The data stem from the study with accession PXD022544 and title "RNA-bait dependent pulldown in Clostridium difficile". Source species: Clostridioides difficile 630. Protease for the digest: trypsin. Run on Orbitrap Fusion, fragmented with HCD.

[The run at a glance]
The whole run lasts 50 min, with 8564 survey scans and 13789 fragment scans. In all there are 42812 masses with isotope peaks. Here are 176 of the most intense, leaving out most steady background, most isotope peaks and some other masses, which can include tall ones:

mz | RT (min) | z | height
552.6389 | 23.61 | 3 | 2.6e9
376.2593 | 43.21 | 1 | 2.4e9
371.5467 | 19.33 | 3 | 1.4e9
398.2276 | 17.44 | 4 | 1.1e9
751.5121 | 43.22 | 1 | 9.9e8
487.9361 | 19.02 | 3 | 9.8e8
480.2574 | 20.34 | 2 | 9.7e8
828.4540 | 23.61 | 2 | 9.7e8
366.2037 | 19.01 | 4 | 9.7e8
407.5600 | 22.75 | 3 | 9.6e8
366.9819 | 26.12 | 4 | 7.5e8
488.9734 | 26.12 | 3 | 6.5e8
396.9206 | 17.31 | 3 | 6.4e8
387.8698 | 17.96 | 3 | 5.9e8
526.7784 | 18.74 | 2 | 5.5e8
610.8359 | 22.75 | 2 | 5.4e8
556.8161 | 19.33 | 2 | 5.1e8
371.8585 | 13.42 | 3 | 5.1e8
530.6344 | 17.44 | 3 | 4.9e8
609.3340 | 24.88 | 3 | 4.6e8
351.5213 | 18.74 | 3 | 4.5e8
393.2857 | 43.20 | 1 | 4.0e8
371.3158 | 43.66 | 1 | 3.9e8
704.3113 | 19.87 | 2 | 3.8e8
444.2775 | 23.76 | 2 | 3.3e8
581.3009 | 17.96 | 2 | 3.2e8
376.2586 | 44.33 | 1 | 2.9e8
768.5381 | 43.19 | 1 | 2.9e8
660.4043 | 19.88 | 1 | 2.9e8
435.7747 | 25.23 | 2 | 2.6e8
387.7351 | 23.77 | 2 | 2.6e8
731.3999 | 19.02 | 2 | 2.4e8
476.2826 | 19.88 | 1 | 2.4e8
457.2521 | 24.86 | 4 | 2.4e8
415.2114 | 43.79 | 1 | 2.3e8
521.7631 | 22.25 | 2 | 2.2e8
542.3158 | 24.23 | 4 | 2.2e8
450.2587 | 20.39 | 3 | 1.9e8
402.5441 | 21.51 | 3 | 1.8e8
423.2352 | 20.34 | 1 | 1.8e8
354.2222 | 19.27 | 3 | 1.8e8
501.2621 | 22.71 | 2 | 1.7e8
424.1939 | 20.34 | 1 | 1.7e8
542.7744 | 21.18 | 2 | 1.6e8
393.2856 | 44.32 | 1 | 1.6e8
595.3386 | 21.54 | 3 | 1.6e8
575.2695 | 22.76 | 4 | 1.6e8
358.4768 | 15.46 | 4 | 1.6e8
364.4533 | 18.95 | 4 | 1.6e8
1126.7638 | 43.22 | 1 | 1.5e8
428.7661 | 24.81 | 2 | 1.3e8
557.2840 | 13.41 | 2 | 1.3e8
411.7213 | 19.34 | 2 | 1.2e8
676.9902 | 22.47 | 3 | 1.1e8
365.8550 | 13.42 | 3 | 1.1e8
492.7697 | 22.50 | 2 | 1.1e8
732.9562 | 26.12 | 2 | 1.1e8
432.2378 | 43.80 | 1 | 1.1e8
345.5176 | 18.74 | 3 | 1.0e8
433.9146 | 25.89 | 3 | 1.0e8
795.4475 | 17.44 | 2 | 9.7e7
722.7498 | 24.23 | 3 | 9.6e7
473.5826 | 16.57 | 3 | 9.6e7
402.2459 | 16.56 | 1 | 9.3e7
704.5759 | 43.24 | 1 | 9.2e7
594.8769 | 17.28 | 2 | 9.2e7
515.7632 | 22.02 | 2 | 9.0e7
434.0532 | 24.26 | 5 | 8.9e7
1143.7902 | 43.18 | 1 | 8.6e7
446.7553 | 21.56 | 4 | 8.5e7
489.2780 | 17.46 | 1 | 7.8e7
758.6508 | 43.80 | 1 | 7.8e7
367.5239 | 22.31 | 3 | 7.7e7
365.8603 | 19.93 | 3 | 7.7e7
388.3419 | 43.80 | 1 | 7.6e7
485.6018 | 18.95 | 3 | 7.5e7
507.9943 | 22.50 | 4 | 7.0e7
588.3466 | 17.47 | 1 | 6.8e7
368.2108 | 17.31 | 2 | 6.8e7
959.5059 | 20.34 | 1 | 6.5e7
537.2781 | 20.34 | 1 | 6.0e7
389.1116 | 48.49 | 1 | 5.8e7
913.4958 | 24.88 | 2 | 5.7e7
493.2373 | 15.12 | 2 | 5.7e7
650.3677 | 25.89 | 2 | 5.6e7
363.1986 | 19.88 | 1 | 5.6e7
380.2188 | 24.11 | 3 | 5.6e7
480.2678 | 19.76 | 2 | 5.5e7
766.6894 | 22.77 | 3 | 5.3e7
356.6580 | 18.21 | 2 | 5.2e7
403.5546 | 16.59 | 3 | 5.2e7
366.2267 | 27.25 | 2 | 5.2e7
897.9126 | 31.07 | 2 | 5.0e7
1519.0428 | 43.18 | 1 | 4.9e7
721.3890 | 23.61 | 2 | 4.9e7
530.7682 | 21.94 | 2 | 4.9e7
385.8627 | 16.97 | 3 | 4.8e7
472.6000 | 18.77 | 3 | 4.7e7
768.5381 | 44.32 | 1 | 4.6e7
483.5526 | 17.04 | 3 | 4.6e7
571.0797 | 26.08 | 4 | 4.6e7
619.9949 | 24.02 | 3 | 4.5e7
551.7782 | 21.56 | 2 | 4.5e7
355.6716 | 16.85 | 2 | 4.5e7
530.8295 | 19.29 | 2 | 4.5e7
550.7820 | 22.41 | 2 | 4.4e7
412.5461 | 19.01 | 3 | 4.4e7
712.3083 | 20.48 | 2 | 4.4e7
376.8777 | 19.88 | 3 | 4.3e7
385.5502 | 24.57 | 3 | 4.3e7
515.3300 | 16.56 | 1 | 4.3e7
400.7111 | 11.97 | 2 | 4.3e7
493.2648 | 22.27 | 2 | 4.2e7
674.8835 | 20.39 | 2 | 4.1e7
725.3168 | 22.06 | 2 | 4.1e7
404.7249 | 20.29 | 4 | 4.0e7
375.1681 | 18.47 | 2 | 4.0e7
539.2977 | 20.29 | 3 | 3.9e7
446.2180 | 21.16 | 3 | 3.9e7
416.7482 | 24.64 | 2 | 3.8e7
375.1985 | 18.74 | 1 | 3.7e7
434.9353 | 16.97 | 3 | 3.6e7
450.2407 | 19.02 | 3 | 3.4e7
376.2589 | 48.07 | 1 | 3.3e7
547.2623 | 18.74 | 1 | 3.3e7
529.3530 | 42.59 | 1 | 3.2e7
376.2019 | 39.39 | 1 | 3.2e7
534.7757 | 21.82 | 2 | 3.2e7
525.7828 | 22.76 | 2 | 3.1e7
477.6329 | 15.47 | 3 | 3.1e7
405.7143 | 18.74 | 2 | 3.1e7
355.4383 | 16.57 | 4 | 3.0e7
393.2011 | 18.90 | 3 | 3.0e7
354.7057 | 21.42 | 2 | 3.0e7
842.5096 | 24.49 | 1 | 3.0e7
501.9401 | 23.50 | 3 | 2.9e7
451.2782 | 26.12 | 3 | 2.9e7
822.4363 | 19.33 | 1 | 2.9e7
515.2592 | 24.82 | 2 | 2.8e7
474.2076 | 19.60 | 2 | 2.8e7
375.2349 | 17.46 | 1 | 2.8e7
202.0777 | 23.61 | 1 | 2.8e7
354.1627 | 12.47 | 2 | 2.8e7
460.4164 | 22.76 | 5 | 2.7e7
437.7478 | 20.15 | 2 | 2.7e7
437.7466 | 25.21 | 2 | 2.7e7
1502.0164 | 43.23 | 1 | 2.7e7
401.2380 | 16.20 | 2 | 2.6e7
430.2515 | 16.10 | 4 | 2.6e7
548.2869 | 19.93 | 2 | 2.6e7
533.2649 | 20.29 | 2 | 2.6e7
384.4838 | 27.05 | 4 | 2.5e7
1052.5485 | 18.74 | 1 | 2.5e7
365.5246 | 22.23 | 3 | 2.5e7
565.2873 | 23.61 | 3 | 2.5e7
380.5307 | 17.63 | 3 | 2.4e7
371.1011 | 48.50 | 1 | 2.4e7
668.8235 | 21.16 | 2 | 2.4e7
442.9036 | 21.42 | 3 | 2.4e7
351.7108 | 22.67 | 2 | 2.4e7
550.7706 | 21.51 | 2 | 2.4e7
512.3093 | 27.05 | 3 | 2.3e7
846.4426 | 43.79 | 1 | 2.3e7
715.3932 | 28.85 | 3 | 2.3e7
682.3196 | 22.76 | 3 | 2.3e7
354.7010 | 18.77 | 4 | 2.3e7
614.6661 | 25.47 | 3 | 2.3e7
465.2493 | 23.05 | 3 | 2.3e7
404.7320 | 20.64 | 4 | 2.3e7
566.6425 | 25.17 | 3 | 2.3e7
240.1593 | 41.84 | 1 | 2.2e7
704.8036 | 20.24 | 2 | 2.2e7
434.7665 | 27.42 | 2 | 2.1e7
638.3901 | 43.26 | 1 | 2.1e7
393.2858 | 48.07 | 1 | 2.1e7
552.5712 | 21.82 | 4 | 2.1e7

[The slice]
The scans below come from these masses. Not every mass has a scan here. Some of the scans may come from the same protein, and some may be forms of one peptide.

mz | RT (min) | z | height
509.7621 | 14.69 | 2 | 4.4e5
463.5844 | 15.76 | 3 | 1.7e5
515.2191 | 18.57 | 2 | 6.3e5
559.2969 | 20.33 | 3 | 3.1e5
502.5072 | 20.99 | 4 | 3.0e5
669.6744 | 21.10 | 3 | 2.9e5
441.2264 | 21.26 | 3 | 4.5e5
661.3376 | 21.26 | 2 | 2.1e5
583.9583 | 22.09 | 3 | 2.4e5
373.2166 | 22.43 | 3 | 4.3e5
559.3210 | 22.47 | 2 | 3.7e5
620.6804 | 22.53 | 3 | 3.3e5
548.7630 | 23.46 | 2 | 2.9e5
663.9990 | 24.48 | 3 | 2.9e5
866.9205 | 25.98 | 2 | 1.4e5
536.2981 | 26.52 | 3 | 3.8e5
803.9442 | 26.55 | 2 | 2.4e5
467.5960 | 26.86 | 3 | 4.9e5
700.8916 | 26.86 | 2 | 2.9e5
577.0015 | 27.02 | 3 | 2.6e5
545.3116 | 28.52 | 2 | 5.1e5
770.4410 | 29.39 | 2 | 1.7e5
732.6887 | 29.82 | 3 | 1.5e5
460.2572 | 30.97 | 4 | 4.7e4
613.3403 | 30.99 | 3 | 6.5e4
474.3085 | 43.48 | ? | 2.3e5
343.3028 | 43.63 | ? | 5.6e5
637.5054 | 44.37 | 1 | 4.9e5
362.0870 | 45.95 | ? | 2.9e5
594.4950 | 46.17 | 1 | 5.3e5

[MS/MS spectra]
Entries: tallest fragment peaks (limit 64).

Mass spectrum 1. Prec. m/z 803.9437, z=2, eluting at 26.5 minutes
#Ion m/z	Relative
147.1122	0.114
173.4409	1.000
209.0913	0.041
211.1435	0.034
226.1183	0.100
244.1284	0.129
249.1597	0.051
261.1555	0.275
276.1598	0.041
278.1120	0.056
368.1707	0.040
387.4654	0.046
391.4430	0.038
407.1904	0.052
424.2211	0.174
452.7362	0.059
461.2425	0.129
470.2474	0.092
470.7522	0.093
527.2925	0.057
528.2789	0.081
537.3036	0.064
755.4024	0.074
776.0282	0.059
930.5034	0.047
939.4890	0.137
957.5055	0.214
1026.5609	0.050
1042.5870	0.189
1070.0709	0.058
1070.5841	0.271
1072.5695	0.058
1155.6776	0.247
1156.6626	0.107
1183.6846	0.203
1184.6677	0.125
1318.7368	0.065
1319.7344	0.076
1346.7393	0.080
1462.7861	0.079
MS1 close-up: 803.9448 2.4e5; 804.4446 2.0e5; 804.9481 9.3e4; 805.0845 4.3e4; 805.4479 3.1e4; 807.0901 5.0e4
Likeliest peptide: RLEELNTTIIYNK 99%
From: Tellurite associated resistance protein (CD630_16390, Q186J3)
Peak labels:
  147.1122 y1
  244.1284 y2-NH3
  261.1555 y2
  278.1120 YN internal
  407.1904 y3-NH3
  424.2211 y3
  470.2474 b8-H2O²⁺
  470.7522 b8-H2O²⁺ 13C
  527.2925 b9-NH3²⁺
  528.2789 b4
  537.3036 y4
  755.4024 b6
  939.4890 b8-H2O
  957.5055 b8
  1042.5870 a9
  1070.5841 b9
  1155.6776 a10
  1183.6846 b10
  1318.7368 a11
  1319.7344 a11 13C
  1346.7393 b11

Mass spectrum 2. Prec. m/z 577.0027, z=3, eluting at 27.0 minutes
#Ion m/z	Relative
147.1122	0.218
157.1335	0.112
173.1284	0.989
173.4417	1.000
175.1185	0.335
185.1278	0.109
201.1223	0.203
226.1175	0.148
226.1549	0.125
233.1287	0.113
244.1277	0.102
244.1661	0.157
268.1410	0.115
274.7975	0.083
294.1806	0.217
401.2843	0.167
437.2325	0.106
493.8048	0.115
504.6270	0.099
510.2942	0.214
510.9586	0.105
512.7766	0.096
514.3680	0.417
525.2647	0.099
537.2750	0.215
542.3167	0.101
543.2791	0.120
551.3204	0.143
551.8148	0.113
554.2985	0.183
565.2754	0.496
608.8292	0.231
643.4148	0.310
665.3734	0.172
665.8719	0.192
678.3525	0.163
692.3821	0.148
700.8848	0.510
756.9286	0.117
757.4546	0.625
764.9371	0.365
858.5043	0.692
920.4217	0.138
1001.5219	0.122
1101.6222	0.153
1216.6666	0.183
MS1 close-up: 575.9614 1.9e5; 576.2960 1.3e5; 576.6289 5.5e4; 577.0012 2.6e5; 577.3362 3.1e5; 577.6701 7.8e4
Likeliest peptide: SLKALDDKTNELLLR 99%
From: Tellurite associated resistance protein (CD630_16390, Q186J3)
Peak labels:
  157.1335 AL-CO internal
  173.1284 a2
  175.1185 y1
  185.1278 AL internal
  201.1223 b2
  244.1277 DK internal
  401.2843 y3
  493.8048 y8²⁺
  510.2942 y13³⁺
  514.3680 y4
  542.3167 y9-H2O²⁺
  551.3204 y9²⁺
  608.8292 y10²⁺
  643.4148 y5
  665.3734 y11²⁺
  665.8719 y11²⁺ 13C
  692.3821 y12-NH3²⁺
  700.8848 y12²⁺
  757.4546 y6
  764.9371 y13²⁺
  858.5043 y7
  1101.6222 y9
  1216.6666 y10

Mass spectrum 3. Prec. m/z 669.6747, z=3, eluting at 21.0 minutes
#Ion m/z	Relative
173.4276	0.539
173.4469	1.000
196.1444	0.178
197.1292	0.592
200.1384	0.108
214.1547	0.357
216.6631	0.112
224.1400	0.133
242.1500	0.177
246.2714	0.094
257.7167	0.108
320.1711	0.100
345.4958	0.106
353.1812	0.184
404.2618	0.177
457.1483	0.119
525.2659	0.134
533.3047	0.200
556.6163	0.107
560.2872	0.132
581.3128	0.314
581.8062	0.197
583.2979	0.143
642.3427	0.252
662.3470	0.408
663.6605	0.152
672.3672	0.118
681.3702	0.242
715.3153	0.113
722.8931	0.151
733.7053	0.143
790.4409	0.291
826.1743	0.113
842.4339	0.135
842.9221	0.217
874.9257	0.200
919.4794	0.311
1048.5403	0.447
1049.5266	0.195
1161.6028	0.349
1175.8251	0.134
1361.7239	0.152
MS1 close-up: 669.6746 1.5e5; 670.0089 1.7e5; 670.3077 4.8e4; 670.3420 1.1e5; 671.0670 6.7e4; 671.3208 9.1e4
Likeliest peptide: QIQEM(ox)SIIEEKEEKTR 99%
From: ABC-type transport system, ATP-binding protein (CD630_01700, Q18CQ9)
Peak labels:
  214.1547 a2
  224.1400 b2-H2O
  242.1500 b2
  353.1812 b3-NH3
  404.2618 y3
  533.3047 y4
  581.3128 y9²⁺
  662.3470 y5
  663.6605 precursor-H2O³⁺
  672.3672 y11-H2O²⁺
  681.3702 y11²⁺
  715.3153 b6-H2O
  790.4409 y6
  874.9257 y14-NH3²⁺
  919.4794 y7
  1048.5403 y8
  1161.6028 y9
  1361.7239 y11

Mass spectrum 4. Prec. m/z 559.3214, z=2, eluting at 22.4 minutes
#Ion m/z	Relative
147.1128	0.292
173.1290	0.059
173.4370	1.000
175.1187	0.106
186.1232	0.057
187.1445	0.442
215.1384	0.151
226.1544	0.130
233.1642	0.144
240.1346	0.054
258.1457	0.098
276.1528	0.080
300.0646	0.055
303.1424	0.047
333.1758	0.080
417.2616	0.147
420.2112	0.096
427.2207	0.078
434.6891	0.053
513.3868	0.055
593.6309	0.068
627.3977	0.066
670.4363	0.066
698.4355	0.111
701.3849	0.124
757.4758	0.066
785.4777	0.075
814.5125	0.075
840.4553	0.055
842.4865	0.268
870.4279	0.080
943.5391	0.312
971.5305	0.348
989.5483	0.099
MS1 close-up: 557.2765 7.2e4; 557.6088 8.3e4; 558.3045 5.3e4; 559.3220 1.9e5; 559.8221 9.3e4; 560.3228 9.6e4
Likeliest peptide: FLRPLASGEK 99%
From: Butyryl-CoA dehydrogenase (bcd2, Q18AQ1)
Peak labels:
  147.1128 y1
  233.1642 a2
  258.1457 y2-H2O
  276.1528 y2
  333.1758 y3
  417.2616 b3
  420.2112 y4
  627.3977 b5
  670.4363 a6
  698.4355 b6
  701.3849 y7
  757.4758 a7
  785.4777 b7
  840.4553 y8-NH3
  842.4865 b8
  943.5391 a9
  971.5305 b9

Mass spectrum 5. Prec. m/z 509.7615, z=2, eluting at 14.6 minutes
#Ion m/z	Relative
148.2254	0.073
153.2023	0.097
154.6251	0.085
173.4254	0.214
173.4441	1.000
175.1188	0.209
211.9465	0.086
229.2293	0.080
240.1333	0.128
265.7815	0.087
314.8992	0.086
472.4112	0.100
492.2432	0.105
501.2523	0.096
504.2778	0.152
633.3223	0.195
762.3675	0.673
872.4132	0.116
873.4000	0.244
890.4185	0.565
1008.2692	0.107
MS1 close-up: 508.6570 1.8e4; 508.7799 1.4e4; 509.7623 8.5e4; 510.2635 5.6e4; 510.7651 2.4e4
Likeliest peptide: KQEESIER 99%
From: ABC-type transport system, ATP-binding protein (CD630_01700, Q18CQ9)
Peak labels:
  175.1188 y1
  240.1333 b2-NH3
  501.2523 precursor-NH3²⁺
  504.2778 y4
  633.3223 y5
  762.3675 y6
  872.4132 y7-H2O
  873.4000 y7-NH3
  890.4185 y7

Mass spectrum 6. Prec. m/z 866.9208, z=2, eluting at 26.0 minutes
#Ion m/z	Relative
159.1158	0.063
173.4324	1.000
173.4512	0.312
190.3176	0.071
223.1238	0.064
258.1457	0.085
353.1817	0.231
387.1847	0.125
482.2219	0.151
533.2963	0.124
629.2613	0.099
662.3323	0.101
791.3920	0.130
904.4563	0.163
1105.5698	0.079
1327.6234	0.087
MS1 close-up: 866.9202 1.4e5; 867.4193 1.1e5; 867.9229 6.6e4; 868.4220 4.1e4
Likeliest peptide: (pyro)-QIQEM(ox)SIIEEKEEK 99%
From: ABC-type transport system, ATP-binding protein (CD630_01700, Q18CQ9)
Peak labels:
  258.1457 y2-H2O
  353.1817 b3
  387.1847 y3-H2O
  482.2219 b4
  533.2963 y4
  629.2613 b5
  662.3323 y5
  791.3920 y6
  904.4563 y7

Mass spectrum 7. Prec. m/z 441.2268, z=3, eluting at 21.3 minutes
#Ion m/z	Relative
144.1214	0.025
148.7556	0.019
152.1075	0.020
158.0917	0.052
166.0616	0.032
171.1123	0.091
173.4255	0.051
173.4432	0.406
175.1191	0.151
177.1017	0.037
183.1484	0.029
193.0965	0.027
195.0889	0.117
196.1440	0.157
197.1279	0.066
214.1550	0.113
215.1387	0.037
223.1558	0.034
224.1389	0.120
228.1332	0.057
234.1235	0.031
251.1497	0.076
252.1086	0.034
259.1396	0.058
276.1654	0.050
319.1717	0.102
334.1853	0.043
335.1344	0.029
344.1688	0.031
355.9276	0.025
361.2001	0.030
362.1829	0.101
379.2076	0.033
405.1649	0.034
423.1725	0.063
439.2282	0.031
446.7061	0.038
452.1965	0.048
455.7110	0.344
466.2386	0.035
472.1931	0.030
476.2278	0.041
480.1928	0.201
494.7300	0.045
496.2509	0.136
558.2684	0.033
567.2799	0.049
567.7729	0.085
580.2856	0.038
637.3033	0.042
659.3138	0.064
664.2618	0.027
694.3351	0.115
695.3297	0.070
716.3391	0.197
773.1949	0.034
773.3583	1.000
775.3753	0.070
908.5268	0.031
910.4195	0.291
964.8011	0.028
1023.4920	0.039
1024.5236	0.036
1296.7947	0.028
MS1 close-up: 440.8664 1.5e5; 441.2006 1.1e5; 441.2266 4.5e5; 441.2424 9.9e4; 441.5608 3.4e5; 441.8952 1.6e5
Likeliest peptide: AVQLHGGYGYTR 99%
From: Butyryl-CoA dehydrogenase (bcd2, Q18AQ1)
Peak labels:
  158.0917 y1-NH3
  171.1123 b2
  175.1191 y1
  223.1558 LH-CO internal
  228.1332 VQ internal
  251.1497 LH internal
  259.1396 y2-NH3
  276.1654 y2
  335.1344 GGYG internal
  379.2076 QLH internal
  439.2282 y3
  446.7061 y8-H2O²⁺
  455.7110 y8²⁺
  496.2509 y4
  567.2799 y10-H2O²⁺
  567.7729 y10-NH3²⁺
  659.3138 y5
  716.3391 y6
  773.3583 y7
  910.4195 y8
  1023.4920 y9
Probable second peptide in the scan: HGGGGGGFGGGGFGSR (3+, m/z 440.87): b2 195.0889, b3 252.1086, y3 319.1717, b6 423.1725, y4 466.2386, b7 480.1928, y6 580.2856, y7 637.3033

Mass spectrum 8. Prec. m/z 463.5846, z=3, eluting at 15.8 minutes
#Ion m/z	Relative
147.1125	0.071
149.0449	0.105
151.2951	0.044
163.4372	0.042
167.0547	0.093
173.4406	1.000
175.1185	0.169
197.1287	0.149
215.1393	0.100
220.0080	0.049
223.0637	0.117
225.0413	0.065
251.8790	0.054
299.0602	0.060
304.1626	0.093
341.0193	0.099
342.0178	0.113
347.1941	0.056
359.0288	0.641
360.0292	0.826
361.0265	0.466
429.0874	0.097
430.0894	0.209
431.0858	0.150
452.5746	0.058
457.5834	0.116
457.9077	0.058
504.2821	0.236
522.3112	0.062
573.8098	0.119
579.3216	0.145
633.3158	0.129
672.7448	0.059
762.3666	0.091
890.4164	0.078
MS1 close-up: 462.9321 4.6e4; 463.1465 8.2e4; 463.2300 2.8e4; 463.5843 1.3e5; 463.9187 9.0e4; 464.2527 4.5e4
Against scan 5, this peptide measures about 370.22 Da heavier. Recurring here: that scan's y1, y4, y5, y6 and y7.
Likeliest peptide: EIKKQEESIER 99%
From: ABC-type transport system, ATP-binding protein (CD630_01700, Q18CQ9)
Peak labels:
  175.1185 y1
  215.1393 a2
  304.1626 y2
  457.5834 precursor-H2O³⁺
  457.9077 precursor-NH3³⁺
  504.2821 y4
  573.8098 y9²⁺
  633.3158 y5
  762.3666 y6
  890.4164 y7

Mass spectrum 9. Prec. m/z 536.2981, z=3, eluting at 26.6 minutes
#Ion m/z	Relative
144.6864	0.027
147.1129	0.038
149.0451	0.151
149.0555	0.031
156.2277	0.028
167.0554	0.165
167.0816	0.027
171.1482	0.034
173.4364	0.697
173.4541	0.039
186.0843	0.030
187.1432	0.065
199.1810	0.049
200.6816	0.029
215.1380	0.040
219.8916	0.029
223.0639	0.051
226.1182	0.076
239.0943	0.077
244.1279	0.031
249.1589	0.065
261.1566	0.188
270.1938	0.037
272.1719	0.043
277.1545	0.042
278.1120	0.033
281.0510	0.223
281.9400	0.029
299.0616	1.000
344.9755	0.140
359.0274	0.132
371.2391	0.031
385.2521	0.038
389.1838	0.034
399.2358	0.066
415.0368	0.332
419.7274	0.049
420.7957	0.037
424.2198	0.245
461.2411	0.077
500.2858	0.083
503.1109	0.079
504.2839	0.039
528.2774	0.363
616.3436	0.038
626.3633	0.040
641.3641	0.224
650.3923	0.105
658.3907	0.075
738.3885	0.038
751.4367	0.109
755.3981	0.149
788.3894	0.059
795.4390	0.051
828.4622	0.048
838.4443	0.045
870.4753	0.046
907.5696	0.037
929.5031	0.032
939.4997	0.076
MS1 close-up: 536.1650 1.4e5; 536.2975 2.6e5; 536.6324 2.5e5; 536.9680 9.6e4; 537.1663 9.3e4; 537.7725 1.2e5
Same neutral mass as scan 1, in a different charge state and at about the same time. The peaks in common include that scan's b4, b6, y1, y2 and y3.
Likeliest peptide: RLEELNTTIIYNK 99%
From: Tellurite associated resistance protein (CD630_16390, Q186J3)
Peak labels:
  147.1129 y1
  244.1279 y2-NH3
  261.1566 y2
  270.1938 b2
  371.2391 a3
  399.2358 b3
  419.7274 b7-H2O²⁺
  424.2198 y3
  500.2858 a4
  504.2839 IIYN internal
  528.2774 b4
  641.3641 b5
  650.3923 y5
  751.4367 y6
  755.3981 b6
  838.4443 b7-H2O
  939.4997 b8-H2O

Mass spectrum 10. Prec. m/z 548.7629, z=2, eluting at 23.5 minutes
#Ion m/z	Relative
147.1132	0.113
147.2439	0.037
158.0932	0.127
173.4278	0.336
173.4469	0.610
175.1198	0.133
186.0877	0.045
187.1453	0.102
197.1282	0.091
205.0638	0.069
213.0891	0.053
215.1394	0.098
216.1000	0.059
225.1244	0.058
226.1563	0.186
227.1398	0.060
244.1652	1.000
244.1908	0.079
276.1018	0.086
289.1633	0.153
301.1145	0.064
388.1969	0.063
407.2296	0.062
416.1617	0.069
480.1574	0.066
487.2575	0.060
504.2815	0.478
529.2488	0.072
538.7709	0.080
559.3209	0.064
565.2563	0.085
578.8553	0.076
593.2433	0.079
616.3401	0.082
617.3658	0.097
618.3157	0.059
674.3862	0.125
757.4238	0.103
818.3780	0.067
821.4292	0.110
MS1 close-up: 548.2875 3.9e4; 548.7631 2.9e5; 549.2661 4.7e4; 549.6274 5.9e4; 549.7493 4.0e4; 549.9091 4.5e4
Likeliest peptide: AGM(ox)M(ox)GIPYPK 99%
From: Butyryl-CoA dehydrogenase (bcd2, Q18AQ1)
Peak labels:
  147.1132 y1
  205.0638 GM(ox) internal
  226.1563 y2-H2O
  227.1398 y2-NH3
  244.1652 y2
  276.1018 b3
  407.2296 y3
  416.1617 b5-CH4SO
  480.1574 b5
  487.2575 y4-NH3
  504.2815 y4
  593.2433 b6
  617.3658 y5
  674.3862 y6
  757.4238 y7-CH4SO
  821.4292 y7

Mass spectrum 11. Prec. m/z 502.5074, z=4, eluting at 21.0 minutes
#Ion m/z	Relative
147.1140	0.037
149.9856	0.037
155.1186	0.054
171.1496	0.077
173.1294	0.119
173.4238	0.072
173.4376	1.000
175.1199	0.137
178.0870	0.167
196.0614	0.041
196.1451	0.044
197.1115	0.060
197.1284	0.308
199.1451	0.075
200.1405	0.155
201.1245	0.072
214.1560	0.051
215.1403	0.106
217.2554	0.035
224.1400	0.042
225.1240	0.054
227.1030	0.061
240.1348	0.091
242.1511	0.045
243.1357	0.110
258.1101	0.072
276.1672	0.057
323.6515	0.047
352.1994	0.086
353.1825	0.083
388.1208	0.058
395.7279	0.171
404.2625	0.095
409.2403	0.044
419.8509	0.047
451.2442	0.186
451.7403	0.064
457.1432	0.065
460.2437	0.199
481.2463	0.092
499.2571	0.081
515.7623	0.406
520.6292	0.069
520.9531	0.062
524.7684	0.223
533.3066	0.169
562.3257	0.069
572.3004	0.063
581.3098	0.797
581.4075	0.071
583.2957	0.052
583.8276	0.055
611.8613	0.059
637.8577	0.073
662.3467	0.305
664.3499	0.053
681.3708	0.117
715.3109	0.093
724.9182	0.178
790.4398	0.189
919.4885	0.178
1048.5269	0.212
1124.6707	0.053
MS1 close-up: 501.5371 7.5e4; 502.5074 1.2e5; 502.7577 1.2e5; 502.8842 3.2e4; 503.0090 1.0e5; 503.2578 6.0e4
Same neutral mass as scan 3, in a different charge state and at about the same time. Shared peaks include that scan's y3, y4, y5, y6, y7, y8, y9²⁺ and y11²⁺.
Likeliest peptide: QIQEM(ox)SIIEEKEEKTR 99%
From: ABC-type transport system, ATP-binding protein (CD630_01700, Q18CQ9)
Peak labels:
  173.1294 SI-CO internal
  175.1199 y1
  201.1245 SI internal
  214.1560 a2
  215.1403 IE-CO internal
  224.1400 b2-H2O
  225.1240 b2-NH3
  242.1511 b2
  243.1357 IE internal
  258.1101 QE internal
  276.1672 y2
  352.1994 b3-H2O
  353.1825 b3-NH3
  395.7279 y6²⁺
  404.2625 y3
  451.2442 y7-H2O²⁺
  451.7403 y7-NH3²⁺
  460.2437 y7²⁺
  481.2463 b4-H2O
  499.2571 b4
  515.7623 y8-H2O²⁺
  524.7684 y8²⁺
  533.3066 y4
  572.3004 y9-H2O²⁺
  581.3098 y9²⁺
  637.8577 y10²⁺
  662.3467 y5
  681.3708 y11²⁺
  715.3109 b6-H2O
  790.4398 y6
  919.4885 y7
  1048.5269 y8

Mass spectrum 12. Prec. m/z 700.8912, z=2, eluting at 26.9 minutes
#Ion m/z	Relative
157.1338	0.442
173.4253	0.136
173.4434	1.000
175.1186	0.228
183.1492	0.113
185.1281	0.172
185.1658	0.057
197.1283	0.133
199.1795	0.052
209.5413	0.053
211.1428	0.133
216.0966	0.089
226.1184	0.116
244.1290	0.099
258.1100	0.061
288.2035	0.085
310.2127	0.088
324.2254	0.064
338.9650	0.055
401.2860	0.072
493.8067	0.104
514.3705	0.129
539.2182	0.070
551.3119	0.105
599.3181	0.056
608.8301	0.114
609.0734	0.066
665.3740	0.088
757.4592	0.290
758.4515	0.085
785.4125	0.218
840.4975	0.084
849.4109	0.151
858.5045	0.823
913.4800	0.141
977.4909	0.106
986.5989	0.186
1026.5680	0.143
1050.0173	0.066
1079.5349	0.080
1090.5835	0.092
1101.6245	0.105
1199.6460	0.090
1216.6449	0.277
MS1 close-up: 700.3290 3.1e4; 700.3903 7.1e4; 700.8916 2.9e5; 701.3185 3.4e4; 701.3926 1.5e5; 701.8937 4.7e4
Compared with scan 2, the neutral mass is about 328.22 Da lighter. Recurring here: scan 2's y6, y7, y8²⁺, y9, y9²⁺, y10, y10²⁺ and y11²⁺.
Likeliest peptide: ALDDKTNELLLR 99%
From: Tellurite associated resistance protein (CD630_16390, Q186J3)
Peak labels:
  157.1338 a2
  175.1186 y1
  185.1281 b2
  216.0966 TN internal
  244.1290 DK internal
  288.2035 y2
  401.2860 y3
  493.8067 y8²⁺
  514.3705 y4
  551.3119 y9²⁺
  608.8301 y10²⁺
  665.3740 y11²⁺
  757.4592 y6
  840.4975 y7-H2O
  858.5045 y7
  986.5989 y8
  1101.6245 y9
  1216.6449 y10

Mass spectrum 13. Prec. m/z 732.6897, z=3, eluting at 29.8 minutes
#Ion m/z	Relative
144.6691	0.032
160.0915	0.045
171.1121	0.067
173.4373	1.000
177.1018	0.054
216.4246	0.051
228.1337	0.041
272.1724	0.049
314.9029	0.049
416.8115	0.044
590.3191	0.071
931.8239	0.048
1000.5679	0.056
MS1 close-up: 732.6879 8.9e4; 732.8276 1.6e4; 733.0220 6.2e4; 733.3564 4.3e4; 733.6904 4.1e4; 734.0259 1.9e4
Likeliest peptide: GLGFSDNDM(ox)DKPISILSGGEK 60%
From: ABC-type transport system, ATP-binding protein (CD630_01700, Q18CQ9), if the peptide is right
Peak labels:
  171.1121 b2
  228.1337 b3
  590.3191 y6
  1000.5679 y10

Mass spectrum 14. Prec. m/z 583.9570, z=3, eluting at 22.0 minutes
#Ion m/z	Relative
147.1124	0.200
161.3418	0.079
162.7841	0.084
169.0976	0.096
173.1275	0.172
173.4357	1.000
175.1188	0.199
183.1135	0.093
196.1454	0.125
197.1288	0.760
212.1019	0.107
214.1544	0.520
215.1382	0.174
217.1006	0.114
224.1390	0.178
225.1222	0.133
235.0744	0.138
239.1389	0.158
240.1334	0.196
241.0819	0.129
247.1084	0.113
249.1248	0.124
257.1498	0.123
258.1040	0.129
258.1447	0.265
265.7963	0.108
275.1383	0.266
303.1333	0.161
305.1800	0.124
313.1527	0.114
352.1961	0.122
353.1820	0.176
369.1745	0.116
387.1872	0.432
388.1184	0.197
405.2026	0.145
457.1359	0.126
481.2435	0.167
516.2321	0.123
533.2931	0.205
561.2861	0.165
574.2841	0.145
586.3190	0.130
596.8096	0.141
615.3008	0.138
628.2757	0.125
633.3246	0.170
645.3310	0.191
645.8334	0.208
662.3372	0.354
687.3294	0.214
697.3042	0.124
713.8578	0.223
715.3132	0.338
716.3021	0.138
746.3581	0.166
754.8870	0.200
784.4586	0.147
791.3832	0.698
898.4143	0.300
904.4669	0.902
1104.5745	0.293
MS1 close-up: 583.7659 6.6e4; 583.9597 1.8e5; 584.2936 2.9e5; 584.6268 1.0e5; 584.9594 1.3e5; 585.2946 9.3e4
Against scan 6, the neutral mass is about 17.02 Da heavier. The peaks in common include scan 6's y4, y5, y6 and y7.
Likeliest peptide: QIQEM(ox)SIIEEKEEK 99%
From: ABC-type transport system, ATP-binding protein (CD630_01700, Q18CQ9)
Peak labels:
  147.1124 y1
  214.1544 a2
  224.1390 b2-H2O
  225.1222 b2-NH3
  235.0744 M(ox)S internal
  258.1447 y2-H2O
  352.1961 b3-H2O
  353.1820 b3-NH3
  387.1872 y3-H2O
  405.2026 y3
  481.2435 b4-H2O
  516.2321 EEKE internal
  533.2931 y4
  628.2757 b5-H2O
  662.3372 y5
  715.3132 b6-H2O
  716.3021 b6-NH3
  746.3581 y12-NH3²⁺
  791.3832 y6
  904.4669 y7
  1104.5745 y9

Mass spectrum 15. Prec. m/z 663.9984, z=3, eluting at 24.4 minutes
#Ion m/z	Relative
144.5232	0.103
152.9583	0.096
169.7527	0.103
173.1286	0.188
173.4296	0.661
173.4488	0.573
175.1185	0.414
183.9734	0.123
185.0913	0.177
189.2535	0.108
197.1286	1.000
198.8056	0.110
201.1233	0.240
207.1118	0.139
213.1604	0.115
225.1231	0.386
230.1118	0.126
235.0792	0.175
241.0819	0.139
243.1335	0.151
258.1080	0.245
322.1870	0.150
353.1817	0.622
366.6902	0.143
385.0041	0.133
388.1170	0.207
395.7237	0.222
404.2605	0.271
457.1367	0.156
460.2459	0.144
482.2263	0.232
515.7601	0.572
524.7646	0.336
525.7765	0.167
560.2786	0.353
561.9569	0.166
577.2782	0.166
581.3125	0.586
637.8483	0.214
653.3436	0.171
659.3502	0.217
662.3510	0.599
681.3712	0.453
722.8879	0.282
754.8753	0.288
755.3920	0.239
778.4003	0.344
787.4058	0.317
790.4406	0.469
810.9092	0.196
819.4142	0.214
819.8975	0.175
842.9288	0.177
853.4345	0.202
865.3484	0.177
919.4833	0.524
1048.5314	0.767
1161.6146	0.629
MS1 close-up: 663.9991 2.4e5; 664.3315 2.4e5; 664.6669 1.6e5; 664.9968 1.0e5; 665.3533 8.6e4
Compared with scan 11, the neutral mass is about 17.03 Da lighter. The peaks in common include that scan's y6²⁺, y7, y7²⁺, y8, y8²⁺, y9²⁺, y10²⁺ and y11²⁺. Moved by the same mass: scan 11's b2 to 225.1231, b4 to 482.2263.
Likeliest peptide: (pyro)-QIQEM(ox)SIIEEKEEKTR 99%
From: ABC-type transport system, ATP-binding protein (CD630_01700, Q18CQ9)
Peak labels:
  173.1286 SI-CO internal
  175.1185 y1
  197.1286 a2
  201.1233 SI internal
  207.1118 b2-H2O
  225.1231 b2
  230.1118 QE-CO internal
  243.1335 IE internal
  258.1080 QE internal
  353.1817 b3
  395.7237 y6²⁺
  404.2605 y3
  460.2459 y7²⁺
  482.2263 b4
  515.7601 y8-H2O²⁺
  524.7646 y8²⁺
  581.3125 y9²⁺
  637.8483 y10²⁺
  662.3510 y5
  681.3712 y11²⁺
  722.8879 y12-CH4SO²⁺
  754.8753 y12²⁺
  787.4058 y13-CH4SO²⁺
  790.4406 y6
  819.4142 y13²⁺
  919.4833 y7
  1048.5314 y8
  1161.6146 y9

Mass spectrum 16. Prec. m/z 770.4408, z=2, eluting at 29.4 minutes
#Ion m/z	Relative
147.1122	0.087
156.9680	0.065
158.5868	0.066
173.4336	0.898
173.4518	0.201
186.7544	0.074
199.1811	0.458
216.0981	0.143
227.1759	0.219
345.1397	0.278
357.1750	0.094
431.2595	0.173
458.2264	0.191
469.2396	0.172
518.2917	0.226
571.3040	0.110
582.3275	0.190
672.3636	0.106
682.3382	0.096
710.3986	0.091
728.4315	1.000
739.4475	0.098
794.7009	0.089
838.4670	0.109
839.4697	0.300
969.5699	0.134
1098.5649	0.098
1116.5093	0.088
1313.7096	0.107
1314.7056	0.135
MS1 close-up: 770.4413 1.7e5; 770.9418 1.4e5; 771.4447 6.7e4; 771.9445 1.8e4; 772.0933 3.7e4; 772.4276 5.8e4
Likeliest peptide: IITNELQPLSGNIK 90%
From: ABC-type transport system, ATP-binding protein (CD630_01700, Q18CQ9)
Peak labels:
  147.1122 y1
  199.1811 a2
  216.0981 TN internal
  227.1759 b2
  345.1397 TNE internal
  357.1750 NEL internal
  431.2595 y4
  458.2264 ITNE internal
  469.2396 PLSGN internal
  518.2917 y5
  571.3040 b5
  728.4315 y7
  838.4670 y8-H2O
  839.4697 y8-NH3
  969.5699 y9
  1313.7096 y12
  1314.7056 y12 13C

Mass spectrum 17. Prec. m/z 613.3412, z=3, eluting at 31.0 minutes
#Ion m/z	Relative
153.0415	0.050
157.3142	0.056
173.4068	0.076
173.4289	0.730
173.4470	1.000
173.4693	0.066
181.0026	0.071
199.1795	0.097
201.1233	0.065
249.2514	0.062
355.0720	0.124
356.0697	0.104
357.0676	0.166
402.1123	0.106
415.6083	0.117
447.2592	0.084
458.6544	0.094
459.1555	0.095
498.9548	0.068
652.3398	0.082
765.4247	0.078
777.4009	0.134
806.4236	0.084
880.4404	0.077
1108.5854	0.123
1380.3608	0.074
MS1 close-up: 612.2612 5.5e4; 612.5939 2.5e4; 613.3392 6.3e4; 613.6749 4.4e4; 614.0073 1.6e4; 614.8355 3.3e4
Likeliest peptide: ILFKDLDLDIYRGEK 90%
From: ABC-type transport system, ATP-binding protein (CD630_01700, Q18CQ9)
Peak labels:
  199.1795 a2
  652.3398 y5
  765.4247 y6
  806.4236 y13²⁺
  880.4404 y7

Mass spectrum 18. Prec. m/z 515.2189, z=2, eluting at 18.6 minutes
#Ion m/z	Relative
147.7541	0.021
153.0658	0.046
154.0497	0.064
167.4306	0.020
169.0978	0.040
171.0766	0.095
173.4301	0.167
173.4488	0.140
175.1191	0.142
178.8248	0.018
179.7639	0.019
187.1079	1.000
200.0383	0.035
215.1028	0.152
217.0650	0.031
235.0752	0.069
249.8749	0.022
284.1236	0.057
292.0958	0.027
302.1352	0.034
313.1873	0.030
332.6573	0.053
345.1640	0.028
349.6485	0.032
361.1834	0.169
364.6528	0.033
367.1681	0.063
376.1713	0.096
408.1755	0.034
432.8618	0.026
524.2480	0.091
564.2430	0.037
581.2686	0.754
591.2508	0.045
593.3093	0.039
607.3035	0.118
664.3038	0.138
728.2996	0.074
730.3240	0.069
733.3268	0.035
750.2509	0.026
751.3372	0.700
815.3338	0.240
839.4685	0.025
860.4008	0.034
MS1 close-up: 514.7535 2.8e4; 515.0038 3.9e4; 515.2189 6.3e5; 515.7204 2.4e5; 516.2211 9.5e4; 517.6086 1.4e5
Likeliest peptide: DVSM(ox)GYGER 99%
From: ABC-type transport system, ATP-binding protein (CD630_01700, Q18CQ9)
Peak labels:
  175.1191 y1
  187.1079 a2
  215.1028 b2
  217.0650 SM(ox)-H2O internal
  235.0752 SM(ox) internal
  284.1236 b3-H2O
  292.0958 SM(ox)G internal
  302.1352 b3
  332.6573 y6-CH4SO²⁺
  361.1834 y3
  364.6528 y6²⁺
  376.1713 y7-CH4SO²⁺
  408.1755 y7²⁺
  524.2480 y4
  564.2430 y5-NH3
  581.2686 y5
  664.3038 y6-CH4SO
  728.2996 y6
  751.3372 y7-CH4SO
  815.3338 y7

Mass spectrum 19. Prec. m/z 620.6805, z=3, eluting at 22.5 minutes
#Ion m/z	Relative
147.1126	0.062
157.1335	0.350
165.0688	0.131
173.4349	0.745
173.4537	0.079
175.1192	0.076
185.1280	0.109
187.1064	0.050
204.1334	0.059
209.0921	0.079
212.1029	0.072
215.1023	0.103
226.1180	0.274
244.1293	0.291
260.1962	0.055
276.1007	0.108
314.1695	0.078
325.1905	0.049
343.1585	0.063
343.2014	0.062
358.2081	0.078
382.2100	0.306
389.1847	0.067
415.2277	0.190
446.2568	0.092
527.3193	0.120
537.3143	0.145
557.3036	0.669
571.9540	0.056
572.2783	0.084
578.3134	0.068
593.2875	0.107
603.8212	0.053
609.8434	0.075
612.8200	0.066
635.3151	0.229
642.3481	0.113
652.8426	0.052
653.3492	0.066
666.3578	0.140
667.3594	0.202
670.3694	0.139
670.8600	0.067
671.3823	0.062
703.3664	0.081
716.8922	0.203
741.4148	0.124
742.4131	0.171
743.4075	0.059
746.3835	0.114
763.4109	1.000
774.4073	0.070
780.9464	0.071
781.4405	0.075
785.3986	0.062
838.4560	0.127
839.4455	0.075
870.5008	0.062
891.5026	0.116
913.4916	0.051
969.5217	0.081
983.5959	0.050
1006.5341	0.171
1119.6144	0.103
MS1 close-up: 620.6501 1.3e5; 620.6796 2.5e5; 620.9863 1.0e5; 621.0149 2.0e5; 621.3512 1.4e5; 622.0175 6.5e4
Likeliest peptide: ALDKVDVLDKPEAYRK 99%
From: ABC-type transport system, ATP-binding protein (CD630_01700, Q18CQ9)
Peak labels:
  147.1126 y1
  157.1335 a2
  185.1280 b2
  187.1064 VD-CO internal
  215.1023 VD internal
  244.1293 DK internal
  314.1695 VDV internal
  382.2100 y6²⁺
  446.2568 y7²⁺
  527.3193 b5
  537.3143 y4
  609.8434 y10²⁺
  642.3481 b6
  653.3492 b12-H2O²⁺
  666.3578 y5
  667.3594 y11²⁺
  716.8922 y12²⁺
  741.4148 b7
  746.3835 y6-NH3
  763.4109 y6
  780.9464 y13²⁺
  838.4560 y14²⁺
  891.5026 y7
  969.5217 b9
  1006.5341 y8
  1119.6144 y9

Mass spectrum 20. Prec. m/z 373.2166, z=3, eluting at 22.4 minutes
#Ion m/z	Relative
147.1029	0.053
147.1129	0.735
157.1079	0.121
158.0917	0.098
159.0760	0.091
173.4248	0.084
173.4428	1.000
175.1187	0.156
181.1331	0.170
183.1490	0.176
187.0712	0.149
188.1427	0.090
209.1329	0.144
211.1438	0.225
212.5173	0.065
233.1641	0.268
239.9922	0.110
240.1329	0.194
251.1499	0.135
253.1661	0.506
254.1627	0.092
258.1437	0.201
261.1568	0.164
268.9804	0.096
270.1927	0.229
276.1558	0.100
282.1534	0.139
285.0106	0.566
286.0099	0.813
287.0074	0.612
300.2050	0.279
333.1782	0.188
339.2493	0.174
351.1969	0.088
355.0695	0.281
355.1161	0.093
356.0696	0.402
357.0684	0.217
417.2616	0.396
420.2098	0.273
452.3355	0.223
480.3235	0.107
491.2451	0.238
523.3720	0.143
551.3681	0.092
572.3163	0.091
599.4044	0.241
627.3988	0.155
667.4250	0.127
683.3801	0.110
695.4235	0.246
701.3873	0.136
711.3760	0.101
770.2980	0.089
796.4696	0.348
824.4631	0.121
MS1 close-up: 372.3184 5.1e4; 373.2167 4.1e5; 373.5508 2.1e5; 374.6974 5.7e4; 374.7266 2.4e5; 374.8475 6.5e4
Same neutral mass as scan 4, in a different charge state and at about the same time. Recurring here: that scan's b3, b5, y1, y2, y3, y4 and y7.
Likeliest peptide: FLRPLASGEK 99%
From: Butyryl-CoA dehydrogenase (bcd2, Q18AQ1)
Peak labels:
  147.1129 y1
  209.1329 b3²⁺
  233.1641 a2
  258.1437 y2-H2O
  261.1568 b2
  276.1558 y2
  333.1782 y3
  351.1969 y7²⁺
  417.2616 b3
  420.2098 y4
  491.2451 y5
  599.4044 a5
  627.3988 b5
  683.3801 y7-H2O
  701.3873 y7

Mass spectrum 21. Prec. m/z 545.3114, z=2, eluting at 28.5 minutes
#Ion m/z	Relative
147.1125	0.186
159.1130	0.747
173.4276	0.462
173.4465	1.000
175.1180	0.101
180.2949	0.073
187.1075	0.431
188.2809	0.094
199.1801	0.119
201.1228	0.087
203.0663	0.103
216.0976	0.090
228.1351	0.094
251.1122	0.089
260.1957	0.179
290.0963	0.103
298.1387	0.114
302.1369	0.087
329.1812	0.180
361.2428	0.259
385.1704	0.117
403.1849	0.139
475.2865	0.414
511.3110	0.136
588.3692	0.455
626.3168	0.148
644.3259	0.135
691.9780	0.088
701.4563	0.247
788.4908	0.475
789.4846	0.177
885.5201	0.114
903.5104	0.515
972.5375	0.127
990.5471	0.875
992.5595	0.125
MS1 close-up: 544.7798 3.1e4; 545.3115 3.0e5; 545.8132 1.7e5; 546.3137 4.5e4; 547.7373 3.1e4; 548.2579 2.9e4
Likeliest peptide: VSDSLLNTIK 99%
From: Tellurite associated resistance protein (CD630_16390, Q186J3)
Peak labels:
  147.1125 y1
  159.1130 a2
  187.1075 b2
  201.1228 SL internal
  203.0663 SD internal
  216.0976 NT internal
  228.1351 LN internal
  260.1957 y2
  290.0963 SDS internal
  302.1369 b3
  329.1812 LNT internal
  361.2428 y3
  475.2865 y4
  588.3692 y5
  701.4563 y6
  788.4908 y7
  903.5104 y8
  972.5375 y9-H2O
  990.5471 y9

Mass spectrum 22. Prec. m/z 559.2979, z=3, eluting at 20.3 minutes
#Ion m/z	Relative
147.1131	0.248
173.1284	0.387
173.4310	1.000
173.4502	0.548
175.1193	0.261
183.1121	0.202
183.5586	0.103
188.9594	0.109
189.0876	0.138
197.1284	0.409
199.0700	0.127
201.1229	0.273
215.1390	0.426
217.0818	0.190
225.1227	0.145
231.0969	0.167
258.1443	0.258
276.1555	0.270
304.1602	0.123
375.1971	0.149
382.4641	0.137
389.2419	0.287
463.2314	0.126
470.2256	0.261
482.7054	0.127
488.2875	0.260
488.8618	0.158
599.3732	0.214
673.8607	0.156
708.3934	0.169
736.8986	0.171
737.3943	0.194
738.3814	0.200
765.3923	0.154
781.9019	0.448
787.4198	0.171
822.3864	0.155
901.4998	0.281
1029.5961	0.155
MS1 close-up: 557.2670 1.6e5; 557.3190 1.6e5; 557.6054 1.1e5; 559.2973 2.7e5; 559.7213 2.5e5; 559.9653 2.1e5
Likeliest peptide: ISEESTKTNSPIIEK 99%
From: ABC-type transport system, ATP-binding protein (CD630_01700, Q18CQ9)
Peak labels:
  147.1131 y1
  173.1284 a2
  183.1121 b2-H2O
  201.1229 b2
  258.1443 y2-H2O
  276.1555 y2
  389.2419 y3
  599.3732 y5
  673.8607 y12²⁺
  738.3814 y13²⁺
  765.3923 b14²⁺
  781.9019 y14²⁺
  901.4998 y8
  1029.5961 y9

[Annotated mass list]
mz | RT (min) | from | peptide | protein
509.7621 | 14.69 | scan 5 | KQEESIER | ABC-type transport system, ATP-binding protein (Q18CQ9)
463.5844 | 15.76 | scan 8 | EIKKQEESIER | ABC-type transport system, ATP-binding protein (Q18CQ9)
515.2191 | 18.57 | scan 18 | DVSM(ox)GYGER | ABC-type transport system, ATP-binding protein (Q18CQ9)
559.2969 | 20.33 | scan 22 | ISEESTKTNSPIIEK | ABC-type transport system, ATP-binding protein (Q18CQ9)
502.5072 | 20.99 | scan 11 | QIQEM(ox)SIIEEKEEKTR | ABC-type transport system, ATP-binding protein (Q18CQ9)
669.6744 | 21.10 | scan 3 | QIQEM(ox)SIIEEKEEKTR | ABC-type transport system, ATP-binding protein (Q18CQ9)
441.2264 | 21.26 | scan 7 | AVQLHGGYGYTR | bcd2
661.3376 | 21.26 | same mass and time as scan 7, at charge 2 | AVQLHGGYGYTR | bcd2
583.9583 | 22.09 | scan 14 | QIQEM(ox)SIIEEKEEK | ABC-type transport system, ATP-binding protein (Q18CQ9)
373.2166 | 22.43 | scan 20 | FLRPLASGEK | bcd2
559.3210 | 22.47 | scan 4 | FLRPLASGEK | bcd2
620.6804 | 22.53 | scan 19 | ALDKVDVLDKPEAYRK | ABC-type transport system, ATP-binding protein (Q18CQ9)
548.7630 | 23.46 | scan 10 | AGM(ox)M(ox)GIPYPK | bcd2
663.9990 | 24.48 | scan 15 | (pyro)-QIQEM(ox)SIIEEKEEKTR | ABC-type transport system, ATP-binding protein (Q18CQ9)
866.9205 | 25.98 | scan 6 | (pyro)-QIQEM(ox)SIIEEKEEK | ABC-type transport system, ATP-binding protein (Q18CQ9)
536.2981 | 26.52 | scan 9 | RLEELNTTIIYNK | Tellurite associated resistance protein (Q186J3)
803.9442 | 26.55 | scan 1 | RLEELNTTIIYNK | Tellurite associated resistance protein (Q186J3)
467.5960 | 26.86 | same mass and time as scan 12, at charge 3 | ALDDKTNELLLR | Tellurite associated resistance protein (Q186J3)
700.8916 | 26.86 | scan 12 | ALDDKTNELLLR | Tellurite associated resistance protein (Q186J3)
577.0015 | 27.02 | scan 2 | SLKALDDKTNELLLR | Tellurite associated resistance protein (Q186J3)
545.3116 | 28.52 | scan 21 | VSDSLLNTIK | Tellurite associated resistance protein (Q186J3)
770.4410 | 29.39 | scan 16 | IITNELQPLSGNIK | ABC-type transport system, ATP-binding protein (Q18CQ9)
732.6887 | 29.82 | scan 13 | GLGFSDNDM(ox)DKPISILSGGEK (uncertain) | ABC-type transport system, ATP-binding protein (Q18CQ9), if the peptide is right
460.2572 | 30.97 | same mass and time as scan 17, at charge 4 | ILFKDLDLDIYRGEK | ABC-type transport system, ATP-binding protein (Q18CQ9)
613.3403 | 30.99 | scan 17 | ILFKDLDLDIYRGEK | ABC-type transport system, ATP-binding protein (Q18CQ9)
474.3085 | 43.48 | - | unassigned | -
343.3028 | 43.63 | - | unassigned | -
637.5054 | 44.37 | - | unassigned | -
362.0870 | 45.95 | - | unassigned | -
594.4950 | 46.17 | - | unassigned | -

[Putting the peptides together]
- Scans 1, 2, 9, 12 and 21: 4 peptides of Tellurite associated resistance protein (CD630_16390, Q186J3). These scans cover residues 78-87, 295-309 and 366-378 of its 378 residues.
- Scans 3, 5, 6, 8, 11, 14, 15, 16, 17, 18, 19 and 22: 9 peptides of ABC-type transport system, ATP-binding protein (CD630_01700, Q18CQ9). These scans cover residues 108-122, 272-282, 301-316, 337-360, 377-390 and 540-555 of its 637 residues. Scan 13 may belong here too.
- Scans 4, 7, 10 and 20: 3 peptides of Butyryl-CoA dehydrogenase (bcd2, Q18AQ1). These scans cover residues 47-56, 109-118 and 333-344 of its 378 residues.